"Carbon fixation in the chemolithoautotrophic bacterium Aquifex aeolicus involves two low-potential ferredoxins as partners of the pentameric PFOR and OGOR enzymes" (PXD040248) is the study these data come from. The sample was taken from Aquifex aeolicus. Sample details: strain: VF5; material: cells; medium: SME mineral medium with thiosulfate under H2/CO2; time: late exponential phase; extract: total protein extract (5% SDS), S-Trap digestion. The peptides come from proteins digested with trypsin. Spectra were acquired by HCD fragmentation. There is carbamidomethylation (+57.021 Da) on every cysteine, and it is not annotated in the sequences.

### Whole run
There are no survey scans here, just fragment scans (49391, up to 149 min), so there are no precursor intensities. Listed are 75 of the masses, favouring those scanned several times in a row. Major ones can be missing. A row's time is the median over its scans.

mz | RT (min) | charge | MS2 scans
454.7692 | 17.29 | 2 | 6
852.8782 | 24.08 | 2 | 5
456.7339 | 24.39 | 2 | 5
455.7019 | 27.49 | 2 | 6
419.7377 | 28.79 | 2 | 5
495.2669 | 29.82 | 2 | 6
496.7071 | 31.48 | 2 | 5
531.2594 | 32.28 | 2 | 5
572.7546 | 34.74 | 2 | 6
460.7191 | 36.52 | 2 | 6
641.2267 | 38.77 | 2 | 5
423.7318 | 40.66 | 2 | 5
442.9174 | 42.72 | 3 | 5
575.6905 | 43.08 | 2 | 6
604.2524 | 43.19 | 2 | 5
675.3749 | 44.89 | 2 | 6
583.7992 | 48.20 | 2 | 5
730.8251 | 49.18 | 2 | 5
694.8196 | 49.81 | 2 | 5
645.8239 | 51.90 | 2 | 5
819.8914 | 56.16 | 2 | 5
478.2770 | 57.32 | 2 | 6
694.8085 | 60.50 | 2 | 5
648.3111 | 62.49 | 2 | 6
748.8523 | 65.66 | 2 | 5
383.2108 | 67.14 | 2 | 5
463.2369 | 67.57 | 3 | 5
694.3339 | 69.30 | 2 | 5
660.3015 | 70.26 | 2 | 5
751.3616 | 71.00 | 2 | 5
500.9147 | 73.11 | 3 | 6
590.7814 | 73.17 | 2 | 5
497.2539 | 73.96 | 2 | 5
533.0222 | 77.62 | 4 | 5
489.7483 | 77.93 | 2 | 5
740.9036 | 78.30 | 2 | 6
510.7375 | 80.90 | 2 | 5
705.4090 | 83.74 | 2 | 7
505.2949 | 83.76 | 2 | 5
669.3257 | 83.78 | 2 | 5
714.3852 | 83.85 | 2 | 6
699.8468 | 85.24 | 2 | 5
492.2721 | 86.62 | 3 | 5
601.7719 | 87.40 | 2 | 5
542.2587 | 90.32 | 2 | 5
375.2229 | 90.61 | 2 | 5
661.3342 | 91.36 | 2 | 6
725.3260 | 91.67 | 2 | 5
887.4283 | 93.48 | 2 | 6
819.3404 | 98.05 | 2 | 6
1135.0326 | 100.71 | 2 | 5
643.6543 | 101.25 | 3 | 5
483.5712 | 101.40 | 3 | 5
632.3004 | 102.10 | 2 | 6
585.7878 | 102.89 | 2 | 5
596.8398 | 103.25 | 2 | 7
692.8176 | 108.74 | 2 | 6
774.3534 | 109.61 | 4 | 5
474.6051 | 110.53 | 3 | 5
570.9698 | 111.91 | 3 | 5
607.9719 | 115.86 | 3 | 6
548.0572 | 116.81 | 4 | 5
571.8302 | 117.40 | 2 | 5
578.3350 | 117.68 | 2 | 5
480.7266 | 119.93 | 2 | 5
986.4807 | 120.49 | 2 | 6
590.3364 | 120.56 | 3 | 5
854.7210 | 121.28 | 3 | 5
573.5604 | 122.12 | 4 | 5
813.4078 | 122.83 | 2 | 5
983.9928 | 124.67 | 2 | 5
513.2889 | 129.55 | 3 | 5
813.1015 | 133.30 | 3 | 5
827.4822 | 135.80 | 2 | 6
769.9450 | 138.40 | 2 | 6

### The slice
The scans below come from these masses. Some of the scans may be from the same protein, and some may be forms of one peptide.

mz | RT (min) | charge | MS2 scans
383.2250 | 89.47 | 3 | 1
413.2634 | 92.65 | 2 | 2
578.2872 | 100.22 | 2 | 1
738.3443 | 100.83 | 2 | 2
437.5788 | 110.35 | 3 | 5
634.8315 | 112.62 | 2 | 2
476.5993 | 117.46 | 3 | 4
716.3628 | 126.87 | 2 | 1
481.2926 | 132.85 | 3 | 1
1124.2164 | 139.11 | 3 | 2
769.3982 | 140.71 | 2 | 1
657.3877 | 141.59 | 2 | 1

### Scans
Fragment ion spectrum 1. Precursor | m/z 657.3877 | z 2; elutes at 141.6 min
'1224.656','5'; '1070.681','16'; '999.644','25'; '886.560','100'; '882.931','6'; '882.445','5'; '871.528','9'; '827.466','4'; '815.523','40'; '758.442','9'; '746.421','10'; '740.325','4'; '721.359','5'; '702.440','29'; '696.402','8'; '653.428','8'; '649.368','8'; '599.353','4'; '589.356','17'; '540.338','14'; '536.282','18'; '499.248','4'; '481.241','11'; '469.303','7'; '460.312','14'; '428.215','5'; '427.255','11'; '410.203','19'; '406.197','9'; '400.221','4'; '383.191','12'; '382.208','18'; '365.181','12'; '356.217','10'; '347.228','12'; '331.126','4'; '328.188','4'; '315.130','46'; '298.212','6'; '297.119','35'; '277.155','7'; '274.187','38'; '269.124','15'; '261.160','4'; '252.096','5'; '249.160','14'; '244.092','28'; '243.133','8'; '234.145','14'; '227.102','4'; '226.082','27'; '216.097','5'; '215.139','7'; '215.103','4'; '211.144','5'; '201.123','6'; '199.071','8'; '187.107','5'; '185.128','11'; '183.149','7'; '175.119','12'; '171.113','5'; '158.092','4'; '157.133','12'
Marked peaks:
y2 234.145
y3 347.228
y4 460.312
y5 589.356
y6 702.440
y7 815.523
y8 886.560
y9 999.644
y10 1070.681
b2 244.092
b3 315.130
b4 428.215
b5 499.248
b2-18 226.082
b3-18 297.119
b4-18 410.203
b5-18 481.241
a2 216.097
a4 400.221
int(AI-28) 157.133
int(AI) 185.128
int(LS) 201.123
int(LE-28) 215.139
int(LE) 243.133
int(IAL) 298.212
int(LLE) 356.217
int(ALLE) 427.255
int(LLEL) 469.303
Peptide call: ENAIALLELLSK
Confidence: 99%
Protein: RNA ligase (aq_1106, O67191)

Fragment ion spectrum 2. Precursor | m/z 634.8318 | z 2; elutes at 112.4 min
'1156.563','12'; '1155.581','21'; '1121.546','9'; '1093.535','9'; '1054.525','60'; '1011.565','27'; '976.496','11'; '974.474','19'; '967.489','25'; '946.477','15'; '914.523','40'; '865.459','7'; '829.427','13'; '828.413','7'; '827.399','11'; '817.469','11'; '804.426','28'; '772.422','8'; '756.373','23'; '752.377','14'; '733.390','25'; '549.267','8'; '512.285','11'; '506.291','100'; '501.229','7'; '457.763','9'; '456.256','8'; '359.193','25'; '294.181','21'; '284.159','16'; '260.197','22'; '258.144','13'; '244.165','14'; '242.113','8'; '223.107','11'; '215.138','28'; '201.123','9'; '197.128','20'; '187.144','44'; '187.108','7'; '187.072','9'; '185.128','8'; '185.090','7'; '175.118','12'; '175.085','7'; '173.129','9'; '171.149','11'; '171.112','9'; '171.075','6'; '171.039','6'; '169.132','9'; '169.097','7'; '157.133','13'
Marked peaks:
y2 260.197
y6 733.390
y7 804.426
y8 967.489
y9 1054.525
b2 215.138
b2-18 197.128
b3-18 284.159
a2 187.144
Peptide call: ITSYANLMDIK
Confidence: 99%
Protein: RNA ligase (aq_1106, O67191)

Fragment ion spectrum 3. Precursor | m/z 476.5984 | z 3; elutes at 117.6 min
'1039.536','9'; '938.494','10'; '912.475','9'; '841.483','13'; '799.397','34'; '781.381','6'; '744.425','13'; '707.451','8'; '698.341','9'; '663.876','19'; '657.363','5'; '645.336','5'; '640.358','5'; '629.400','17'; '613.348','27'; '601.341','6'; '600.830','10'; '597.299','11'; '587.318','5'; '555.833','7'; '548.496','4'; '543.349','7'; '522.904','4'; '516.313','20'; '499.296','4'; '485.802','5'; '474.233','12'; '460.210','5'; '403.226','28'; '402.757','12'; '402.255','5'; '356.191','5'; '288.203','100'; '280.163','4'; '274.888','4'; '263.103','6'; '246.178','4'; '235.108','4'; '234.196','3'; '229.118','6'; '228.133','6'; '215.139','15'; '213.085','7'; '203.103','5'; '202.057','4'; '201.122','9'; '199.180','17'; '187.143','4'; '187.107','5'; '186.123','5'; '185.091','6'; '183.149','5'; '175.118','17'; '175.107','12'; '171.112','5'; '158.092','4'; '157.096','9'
Marked peaks:
y1 175.118
y2 288.203
y3 403.226
y4 516.313
y5 629.400
y6 744.425
y7 841.483
y9^2 555.833
y10^2 613.348
y11^2 663.876
b2 203.103
b4 474.233
b5 587.318
b7 799.397
b8 912.475
y1-17 158.092
y4-17 499.296
b2-18 185.091
b7-18 781.381
a2 175.107
int(DL-28) 201.122
int(PD) 213.085
int(DL) 229.118
Peptide call: TTDRLPDLIDLR
Confidence: 99%
Protein: RNA ligase (aq_1106, O67191)

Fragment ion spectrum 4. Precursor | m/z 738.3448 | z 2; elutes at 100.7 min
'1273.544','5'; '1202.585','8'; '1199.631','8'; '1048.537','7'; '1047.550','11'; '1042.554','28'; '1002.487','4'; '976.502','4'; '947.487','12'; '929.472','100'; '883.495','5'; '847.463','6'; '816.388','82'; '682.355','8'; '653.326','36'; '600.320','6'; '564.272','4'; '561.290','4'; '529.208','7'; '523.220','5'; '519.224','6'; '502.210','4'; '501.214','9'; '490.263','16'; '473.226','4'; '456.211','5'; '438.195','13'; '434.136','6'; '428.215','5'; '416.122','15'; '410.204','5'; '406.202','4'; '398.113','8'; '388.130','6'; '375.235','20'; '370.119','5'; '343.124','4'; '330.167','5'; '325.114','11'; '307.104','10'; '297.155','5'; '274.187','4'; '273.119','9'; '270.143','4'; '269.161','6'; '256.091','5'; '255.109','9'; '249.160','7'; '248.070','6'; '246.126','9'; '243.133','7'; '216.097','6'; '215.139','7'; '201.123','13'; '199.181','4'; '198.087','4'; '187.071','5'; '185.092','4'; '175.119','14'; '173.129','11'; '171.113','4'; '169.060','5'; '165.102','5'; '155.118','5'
Marked peaks: none
Peptide call: unknown

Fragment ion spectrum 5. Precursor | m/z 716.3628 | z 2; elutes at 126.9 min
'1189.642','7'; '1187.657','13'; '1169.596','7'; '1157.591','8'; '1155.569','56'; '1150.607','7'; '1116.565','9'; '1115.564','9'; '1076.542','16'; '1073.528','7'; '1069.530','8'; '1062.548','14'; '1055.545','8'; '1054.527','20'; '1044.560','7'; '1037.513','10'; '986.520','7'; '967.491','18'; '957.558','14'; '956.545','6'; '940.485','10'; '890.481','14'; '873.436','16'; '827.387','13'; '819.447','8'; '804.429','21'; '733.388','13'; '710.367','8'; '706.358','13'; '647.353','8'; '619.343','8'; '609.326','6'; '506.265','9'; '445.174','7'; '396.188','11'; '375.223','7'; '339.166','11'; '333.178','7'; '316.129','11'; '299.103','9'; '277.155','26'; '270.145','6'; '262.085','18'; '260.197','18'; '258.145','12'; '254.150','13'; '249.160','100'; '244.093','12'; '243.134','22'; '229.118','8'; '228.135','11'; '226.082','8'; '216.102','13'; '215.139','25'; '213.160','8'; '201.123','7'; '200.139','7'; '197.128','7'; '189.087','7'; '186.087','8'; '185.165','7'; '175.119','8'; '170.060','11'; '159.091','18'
Against scan 2, the neutral mass is about 163.06 Da heavier. The peaks in common include scan 2's y2, y6, y7, y8 and y9.
Marked peaks:
y2 260.197
y3 375.223
y4 506.265
y5 619.343
y6 733.388
y7 804.429
y8 967.491
y9 1054.527
y10 1155.569
b2 277.155
a2 249.160
Peptide call: YITSYANLMDIK
Confidence: 99%
Protein: RNA ligase (aq_1106, O67191)

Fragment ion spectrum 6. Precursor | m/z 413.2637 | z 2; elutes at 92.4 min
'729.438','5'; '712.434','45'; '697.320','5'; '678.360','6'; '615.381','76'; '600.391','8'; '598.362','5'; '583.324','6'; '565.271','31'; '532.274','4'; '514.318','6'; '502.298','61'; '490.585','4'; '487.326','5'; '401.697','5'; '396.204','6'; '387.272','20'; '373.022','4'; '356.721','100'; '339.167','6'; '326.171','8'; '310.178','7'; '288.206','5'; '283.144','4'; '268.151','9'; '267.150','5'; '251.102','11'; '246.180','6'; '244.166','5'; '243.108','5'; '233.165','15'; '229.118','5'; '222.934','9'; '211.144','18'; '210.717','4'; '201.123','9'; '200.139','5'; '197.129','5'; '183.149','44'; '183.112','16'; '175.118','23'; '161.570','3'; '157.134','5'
Marked peaks:
y1 175.118
y3 387.272
y4 502.298
y5 615.381
y6 712.434
y6^2 356.721
b2 211.144
a2 183.149
int(LD-28) 201.123
int(LD) 229.118
int(PLD) 326.171
Peptide call: LPLDIVR
Confidence: 98%
Protein: Uncharacterized protein aq_1466 (aq_1466, O67446)

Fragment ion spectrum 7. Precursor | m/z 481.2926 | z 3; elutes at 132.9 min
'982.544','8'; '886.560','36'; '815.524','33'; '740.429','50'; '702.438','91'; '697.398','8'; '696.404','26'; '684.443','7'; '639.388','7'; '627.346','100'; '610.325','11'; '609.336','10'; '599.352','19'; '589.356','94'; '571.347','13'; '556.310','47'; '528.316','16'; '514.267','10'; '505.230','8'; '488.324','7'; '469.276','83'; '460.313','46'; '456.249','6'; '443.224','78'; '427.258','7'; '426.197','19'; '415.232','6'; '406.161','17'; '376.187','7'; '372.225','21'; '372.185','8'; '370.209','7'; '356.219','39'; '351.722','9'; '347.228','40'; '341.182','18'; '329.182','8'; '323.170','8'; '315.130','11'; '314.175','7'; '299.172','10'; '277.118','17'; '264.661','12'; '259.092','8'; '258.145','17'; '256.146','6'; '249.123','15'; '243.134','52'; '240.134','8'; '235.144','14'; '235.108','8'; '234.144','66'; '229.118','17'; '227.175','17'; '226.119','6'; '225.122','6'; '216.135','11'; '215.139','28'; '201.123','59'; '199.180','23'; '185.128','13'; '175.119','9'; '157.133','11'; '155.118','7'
Relative to scan 1, this peptide measures about 128.10 Da heavier. Recurring here: that scan's y2, y3, y4, y5, y6, y7 and y8. Shifted by that mass: scan 1's b2 to 372.185 (b3 here), b3 to 443.224 (b4 here), b4 to 556.310 (b5 here), b5 to 627.346 (b6 here).
Marked peaks:
y2 234.144
y3 347.228
y4 460.313
y5 589.356
y6 702.438
y6^2 351.722
y7 815.524
y8 886.560
b2 258.145
b3 372.185
b4 443.224
b5 556.310
b6 627.346
b6^2 314.175
b7 740.429
b8^2 427.258
b9 982.544
y2-18 216.135
y5-18 571.347
b2-18 240.134
b4-17 426.197
b6-18 609.336
b6-17 610.325
a4 415.232
a5 528.316
a6 599.352
int(AI-28) 157.133
int(AI) 185.128
int(LL-28) 199.180
int(LS) 201.123
int(LE-28) 215.139
int(LE-18) 225.122
int(LL) 227.175
int(LE) 243.134
int(NAI) 299.172
int(ENA) 315.130
int(LLE) 356.219
int(NAIA) 370.209
Peptide call: KENAIALLELLSK
Confidence: 99%
Protein: RNA ligase (aq_1106, O67191)

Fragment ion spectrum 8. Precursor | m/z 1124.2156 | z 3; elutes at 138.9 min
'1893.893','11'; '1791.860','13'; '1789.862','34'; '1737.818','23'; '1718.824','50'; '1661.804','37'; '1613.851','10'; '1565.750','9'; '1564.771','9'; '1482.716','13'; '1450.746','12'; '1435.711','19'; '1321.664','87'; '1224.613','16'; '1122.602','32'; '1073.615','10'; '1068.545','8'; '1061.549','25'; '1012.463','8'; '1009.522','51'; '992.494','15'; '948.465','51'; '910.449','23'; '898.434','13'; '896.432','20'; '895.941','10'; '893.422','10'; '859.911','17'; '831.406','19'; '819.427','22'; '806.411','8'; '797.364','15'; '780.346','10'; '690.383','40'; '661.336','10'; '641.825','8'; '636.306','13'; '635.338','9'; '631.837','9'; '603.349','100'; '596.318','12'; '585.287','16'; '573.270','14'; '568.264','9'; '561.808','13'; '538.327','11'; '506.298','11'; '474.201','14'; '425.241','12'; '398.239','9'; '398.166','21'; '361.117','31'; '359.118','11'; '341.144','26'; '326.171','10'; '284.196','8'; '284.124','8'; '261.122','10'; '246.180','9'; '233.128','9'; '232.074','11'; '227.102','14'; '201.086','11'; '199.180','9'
Marked peaks:
y2 246.180
y4 506.298
y5 603.349
y6 690.383
y7 819.427
y8 948.465
y9 1061.549
y10 1224.613
y11 1321.664
y11^2 661.336
y12 1435.711
y14 1661.804
y14^2 831.406
y15 1718.824
y15^2 859.911
y16 1789.862
b5 585.287
b7 797.364
b8 910.449
b9 1009.522
b10 1122.602
b13 1482.716
b5-17 568.264
b7-17 780.346
b8-17 893.422
b9-17 992.494
a2 199.180
int(AE) 201.086
int(PE) 227.102
int(CA) 232.074
int(PY-28) 233.128
int(PY) 261.122
int(GPE) 284.124
int(PDL) 326.171
int(ENP) 341.144
int(DEN) 359.118
int(CAE) 361.117
int(GPEN) 398.166
int(PDLV) 425.241
int(ICAE) 474.201
Peptide call: ILDENPDLVICAEVAGPENPYIEESPPYVK
Confidence: 99%
Protein: RNA ligase (aq_1106, O67191)

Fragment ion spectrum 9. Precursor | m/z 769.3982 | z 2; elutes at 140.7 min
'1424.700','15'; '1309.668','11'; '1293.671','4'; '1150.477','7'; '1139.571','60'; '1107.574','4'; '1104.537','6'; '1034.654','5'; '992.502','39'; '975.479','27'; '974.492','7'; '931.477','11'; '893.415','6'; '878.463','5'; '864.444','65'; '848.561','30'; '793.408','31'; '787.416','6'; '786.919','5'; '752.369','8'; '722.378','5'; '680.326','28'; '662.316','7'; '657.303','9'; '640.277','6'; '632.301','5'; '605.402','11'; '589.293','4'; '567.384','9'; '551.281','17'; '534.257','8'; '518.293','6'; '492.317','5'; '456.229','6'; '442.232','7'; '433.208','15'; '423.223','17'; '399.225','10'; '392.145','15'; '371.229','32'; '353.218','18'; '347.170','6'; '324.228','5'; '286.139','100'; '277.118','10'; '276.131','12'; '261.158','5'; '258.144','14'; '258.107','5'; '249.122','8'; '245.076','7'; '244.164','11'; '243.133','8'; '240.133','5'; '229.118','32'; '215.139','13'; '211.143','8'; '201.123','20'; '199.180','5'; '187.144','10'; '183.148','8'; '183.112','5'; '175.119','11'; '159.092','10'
Marked peaks:
y3 423.223
y4 551.281
y5 680.326
y6 793.408
y7 864.444
y8 992.502
y9 1139.571
y11 1309.668
y12 1424.700
b2 229.118
b3 286.139
b4 399.225
y4-17 534.257
y5-18 662.316
y8-18 974.492
y8-17 975.479
a2 201.123
a3 258.144
a4 371.229
int(IE-28) 215.139
int(IE) 243.133
int(FE-28) 249.122
int(EQ) 258.107
int(LF) 261.158
int(FQ) 276.131
int(FE) 277.118
int(FQA) 347.170
int(DGLF) 433.208
int(QAIE) 442.232
Peptide call: IDGLFQAIEQFEK
Confidence: 99%
Protein: RNA ligase (aq_1106, O67191)

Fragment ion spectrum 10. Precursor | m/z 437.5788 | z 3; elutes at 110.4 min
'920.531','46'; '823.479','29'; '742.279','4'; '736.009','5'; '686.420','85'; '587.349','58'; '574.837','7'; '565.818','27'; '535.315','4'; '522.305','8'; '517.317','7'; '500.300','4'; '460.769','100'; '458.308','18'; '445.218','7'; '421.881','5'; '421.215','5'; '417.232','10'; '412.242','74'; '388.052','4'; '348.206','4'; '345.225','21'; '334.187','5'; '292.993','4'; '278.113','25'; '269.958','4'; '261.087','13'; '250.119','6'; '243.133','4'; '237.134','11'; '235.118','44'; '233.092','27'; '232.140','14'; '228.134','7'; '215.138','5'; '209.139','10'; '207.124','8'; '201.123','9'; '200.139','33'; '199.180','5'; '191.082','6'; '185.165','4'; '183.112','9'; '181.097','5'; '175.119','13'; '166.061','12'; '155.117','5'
Marked peaks:
y1 175.119
y2 232.140
y3 345.225
y4 458.308
y5 587.349
y6 686.420
y7 823.479
y7^2 412.242
y8 920.531
y8^2 460.769
b2 278.113
y10-17^2 565.818
b2-17 261.087
a2 250.119
int(NL-28) 200.139
int(PH-28) 207.124
int(HV-28) 209.139
int(EI-28) 215.138
int(NL) 228.134
int(PH) 235.118
int(HV) 237.134
int(EI) 243.133
int(PHV) 334.187
Peptide call: YNLPHVEILGR
Confidence: 99%
Protein: RNA ligase (aq_1106, O67191)

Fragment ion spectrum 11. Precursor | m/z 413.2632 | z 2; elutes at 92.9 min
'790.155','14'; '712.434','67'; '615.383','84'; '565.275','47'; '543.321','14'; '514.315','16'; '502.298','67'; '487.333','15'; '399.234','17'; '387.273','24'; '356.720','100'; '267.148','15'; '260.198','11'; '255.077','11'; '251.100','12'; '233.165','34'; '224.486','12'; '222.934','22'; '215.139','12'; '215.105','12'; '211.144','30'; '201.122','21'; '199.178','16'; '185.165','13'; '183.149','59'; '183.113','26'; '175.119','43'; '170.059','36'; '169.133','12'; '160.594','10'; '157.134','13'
Same precursor as scan 6 and at about the same time. Recurring here: scan 6's b2, y1, y3, y4, y5, y6 and y6^2.
Marked peaks:
y1 175.119
y3 387.273
y4 502.298
y5 615.383
y6 712.434
y6^2 356.720
b2 211.144
a2 183.149
Peptide call: LPLDIVR
Confidence: 99%
Protein: Uncharacterized protein aq_1466 (aq_1466, O67446)

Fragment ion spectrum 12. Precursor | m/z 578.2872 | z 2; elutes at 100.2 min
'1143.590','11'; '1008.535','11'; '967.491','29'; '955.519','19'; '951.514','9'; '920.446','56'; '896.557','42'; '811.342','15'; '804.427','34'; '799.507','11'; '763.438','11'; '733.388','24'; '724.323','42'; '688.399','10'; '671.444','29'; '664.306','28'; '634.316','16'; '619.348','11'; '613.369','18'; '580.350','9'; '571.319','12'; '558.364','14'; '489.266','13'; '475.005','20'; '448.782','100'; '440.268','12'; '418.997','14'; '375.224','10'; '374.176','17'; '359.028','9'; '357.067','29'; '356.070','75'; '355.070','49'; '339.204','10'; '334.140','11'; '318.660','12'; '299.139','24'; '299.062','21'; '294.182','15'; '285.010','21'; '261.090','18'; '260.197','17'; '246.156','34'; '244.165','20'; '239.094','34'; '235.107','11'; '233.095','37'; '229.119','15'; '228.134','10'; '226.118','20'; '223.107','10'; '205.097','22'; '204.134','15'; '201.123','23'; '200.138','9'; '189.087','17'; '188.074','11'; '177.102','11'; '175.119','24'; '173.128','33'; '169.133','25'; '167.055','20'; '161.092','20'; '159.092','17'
Compared with scan 2, the neutral mass is about 113.09 Da lighter. Shared peaks include scan 2's y2, y6, y7 and y8.
Marked peaks:
y2 260.197
y3 375.224
y5 619.348
y6 733.388
y7 804.427
y8 967.491
b2 189.087
b3-18 334.140
a2 161.092
Peptide call: TSYANLMDIK
Confidence: 90%
Protein: RNA ligase (aq_1106, O67191)

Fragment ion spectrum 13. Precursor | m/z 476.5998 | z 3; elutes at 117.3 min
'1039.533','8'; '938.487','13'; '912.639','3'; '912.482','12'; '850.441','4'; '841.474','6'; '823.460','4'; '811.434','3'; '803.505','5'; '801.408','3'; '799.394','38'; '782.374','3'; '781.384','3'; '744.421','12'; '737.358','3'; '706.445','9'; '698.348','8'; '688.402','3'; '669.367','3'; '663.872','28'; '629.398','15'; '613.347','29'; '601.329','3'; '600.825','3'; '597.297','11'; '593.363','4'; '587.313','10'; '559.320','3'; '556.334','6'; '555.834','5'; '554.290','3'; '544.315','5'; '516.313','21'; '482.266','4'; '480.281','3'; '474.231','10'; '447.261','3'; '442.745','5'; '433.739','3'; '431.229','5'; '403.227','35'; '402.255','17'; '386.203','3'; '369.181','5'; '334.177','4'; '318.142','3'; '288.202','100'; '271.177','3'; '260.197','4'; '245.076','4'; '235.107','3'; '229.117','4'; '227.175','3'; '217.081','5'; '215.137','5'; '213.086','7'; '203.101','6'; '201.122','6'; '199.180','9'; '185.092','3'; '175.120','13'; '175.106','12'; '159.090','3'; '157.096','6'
Same precursor as scan 3 and at about the same time. Shared peaks include scan 3's y3, y4, y5, y6, y7, y9^2, y10^2 and y11^2.
Marked peaks:
y1 175.120
y2 288.202
y3 403.227
y4 516.313
y5 629.398
y6 744.421
y7 841.474
y9^2 555.834
y10^2 613.347
y11^2 663.872
b2 203.101
b4 474.231
b5 587.313
b7 799.394
b8 912.482
y2-17 271.177
y3-17 386.203
y7-18 823.460
b2-18 185.092
b6-17^2 334.177
b7-18 781.384
b7-17 782.374
a2 175.106
a5 559.320
int(LI-28) 199.180
int(DL-28) 201.122
int(PD) 213.086
int(TD) 217.081
int(LI) 227.175
int(DL) 229.117
y9^2 iso1 556.334
Peptide call: TTDRLPDLIDLR
Confidence: 99%
Protein: RNA ligase (aq_1106, O67191)

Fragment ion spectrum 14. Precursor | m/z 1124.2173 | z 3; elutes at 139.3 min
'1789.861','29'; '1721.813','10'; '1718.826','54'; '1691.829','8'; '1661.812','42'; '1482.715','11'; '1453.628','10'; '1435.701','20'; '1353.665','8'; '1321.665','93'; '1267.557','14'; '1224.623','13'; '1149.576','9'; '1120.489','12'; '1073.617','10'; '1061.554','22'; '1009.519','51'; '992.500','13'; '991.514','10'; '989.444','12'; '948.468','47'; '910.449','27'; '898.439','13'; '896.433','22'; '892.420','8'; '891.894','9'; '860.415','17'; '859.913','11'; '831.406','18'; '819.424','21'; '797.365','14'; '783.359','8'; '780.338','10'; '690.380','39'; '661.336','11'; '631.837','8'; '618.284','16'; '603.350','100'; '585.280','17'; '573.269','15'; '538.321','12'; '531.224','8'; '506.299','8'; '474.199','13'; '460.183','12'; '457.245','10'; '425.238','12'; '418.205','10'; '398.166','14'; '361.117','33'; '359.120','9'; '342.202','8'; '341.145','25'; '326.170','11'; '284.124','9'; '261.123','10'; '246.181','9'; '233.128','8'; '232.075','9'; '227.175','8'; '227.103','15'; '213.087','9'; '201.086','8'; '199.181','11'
Same precursor as scan 8 and at about the same time. Recurring here: that scan's y11, y11^2, y12, y14, y14^2, y15, y15^2 and y16.
Marked peaks:
y2 246.181
y4 506.299
y5 603.350
y6 690.380
y7 819.424
y8 948.468
y9 1061.554
y10 1224.623
y11 1321.665
y11^2 661.336
y12 1435.701
y14 1661.812
y14^2 831.406
y15 1718.826
y15^2 859.913
y16 1789.861
b2 227.175
b3 342.202
b7 797.365
b8 910.449
b9 1009.519
b12 1353.665
b13 1482.715
b7-17 780.338
b9-18 991.514
b9-17 992.500
b16-18 1691.829
a2 199.181
int(AE) 201.086
int(PD) 213.087
int(PE) 227.103
int(CA) 232.075
int(PY-28) 233.128
int(PY) 261.123
int(GPE) 284.124
int(PDL) 326.170
int(ENP) 341.145
int(DEN) 359.120
int(CAE) 361.117
int(GPEN) 398.166
int(PDLV) 425.238
int(PPYV) 457.245
int(CAEV) 460.183
int(ICAE) 474.199
int(PDLVI) 538.321
y15^2 iso1 860.415
Peptide call: ILDENPDLVICAEVAGPENPYIEESPPYVK
Confidence: 99%
Protein: RNA ligase (aq_1106, O67191)

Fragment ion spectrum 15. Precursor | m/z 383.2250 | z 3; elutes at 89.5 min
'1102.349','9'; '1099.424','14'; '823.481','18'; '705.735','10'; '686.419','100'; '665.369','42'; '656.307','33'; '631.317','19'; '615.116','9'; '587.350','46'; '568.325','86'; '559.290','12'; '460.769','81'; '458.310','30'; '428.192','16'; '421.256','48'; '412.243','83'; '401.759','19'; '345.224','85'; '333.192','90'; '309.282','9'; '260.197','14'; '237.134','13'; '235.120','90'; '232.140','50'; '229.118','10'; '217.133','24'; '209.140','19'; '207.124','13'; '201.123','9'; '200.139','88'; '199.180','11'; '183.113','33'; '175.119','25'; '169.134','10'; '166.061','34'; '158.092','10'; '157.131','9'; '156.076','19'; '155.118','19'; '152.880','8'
Compared with scan 10, this peptide measures about 163.06 Da lighter. Shared peaks include that scan's y2, y3, y4, y5, y6, y7, y7^2 and y8^2.
Marked peaks:
y1 175.119
y2 232.140
y3 345.224
y4 458.310
y5 587.350
y6 686.419
y7 823.481
y7^2 412.243
y8^2 460.769
y1-17 158.092
a2 200.139
int(VE-28) 201.123
int(PH-28) 207.124
int(HV-28) 209.140
int(VE) 229.118
int(PH) 235.120
int(HV) 237.134
Peptide call: NLPHVEILGR
Confidence: 99%
Protein: RNA ligase (aq_1106, O67191)

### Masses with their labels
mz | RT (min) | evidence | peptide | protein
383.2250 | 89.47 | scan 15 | NLPHVEILGR | RNA ligase (O67191)
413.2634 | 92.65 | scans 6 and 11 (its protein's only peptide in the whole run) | LPLDIVR | aq_1466 (rests on one peptide)
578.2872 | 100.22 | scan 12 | TSYANLMDIK | RNA ligase (O67191)
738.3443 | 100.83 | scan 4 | unlabelled | -
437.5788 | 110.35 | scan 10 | YNLPHVEILGR | RNA ligase (O67191)
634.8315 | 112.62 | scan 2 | ITSYANLMDIK | RNA ligase (O67191)
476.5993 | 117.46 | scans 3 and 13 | TTDRLPDLIDLR | RNA ligase (O67191)
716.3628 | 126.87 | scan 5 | YITSYANLMDIK | RNA ligase (O67191)
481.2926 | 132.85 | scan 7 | KENAIALLELLSK | RNA ligase (O67191)
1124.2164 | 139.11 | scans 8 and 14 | ILDENPDLVICAEVAGPENPYIEESPPYVK | RNA ligase (O67191)
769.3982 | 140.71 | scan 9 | IDGLFQAIEQFEK | RNA ligase (O67191)
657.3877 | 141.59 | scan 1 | ENAIALLELLSK | RNA ligase (O67191)

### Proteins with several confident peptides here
- Scans 1, 2, 3, 5, 7, 8, 9, 10, 12, 13, 14 and 15: 10 peptides of RNA ligase (aq_1106, O67191). These scans cover residues 105-146, 177-187, 227-238, 283-295 and 310-322 of its 367 residues.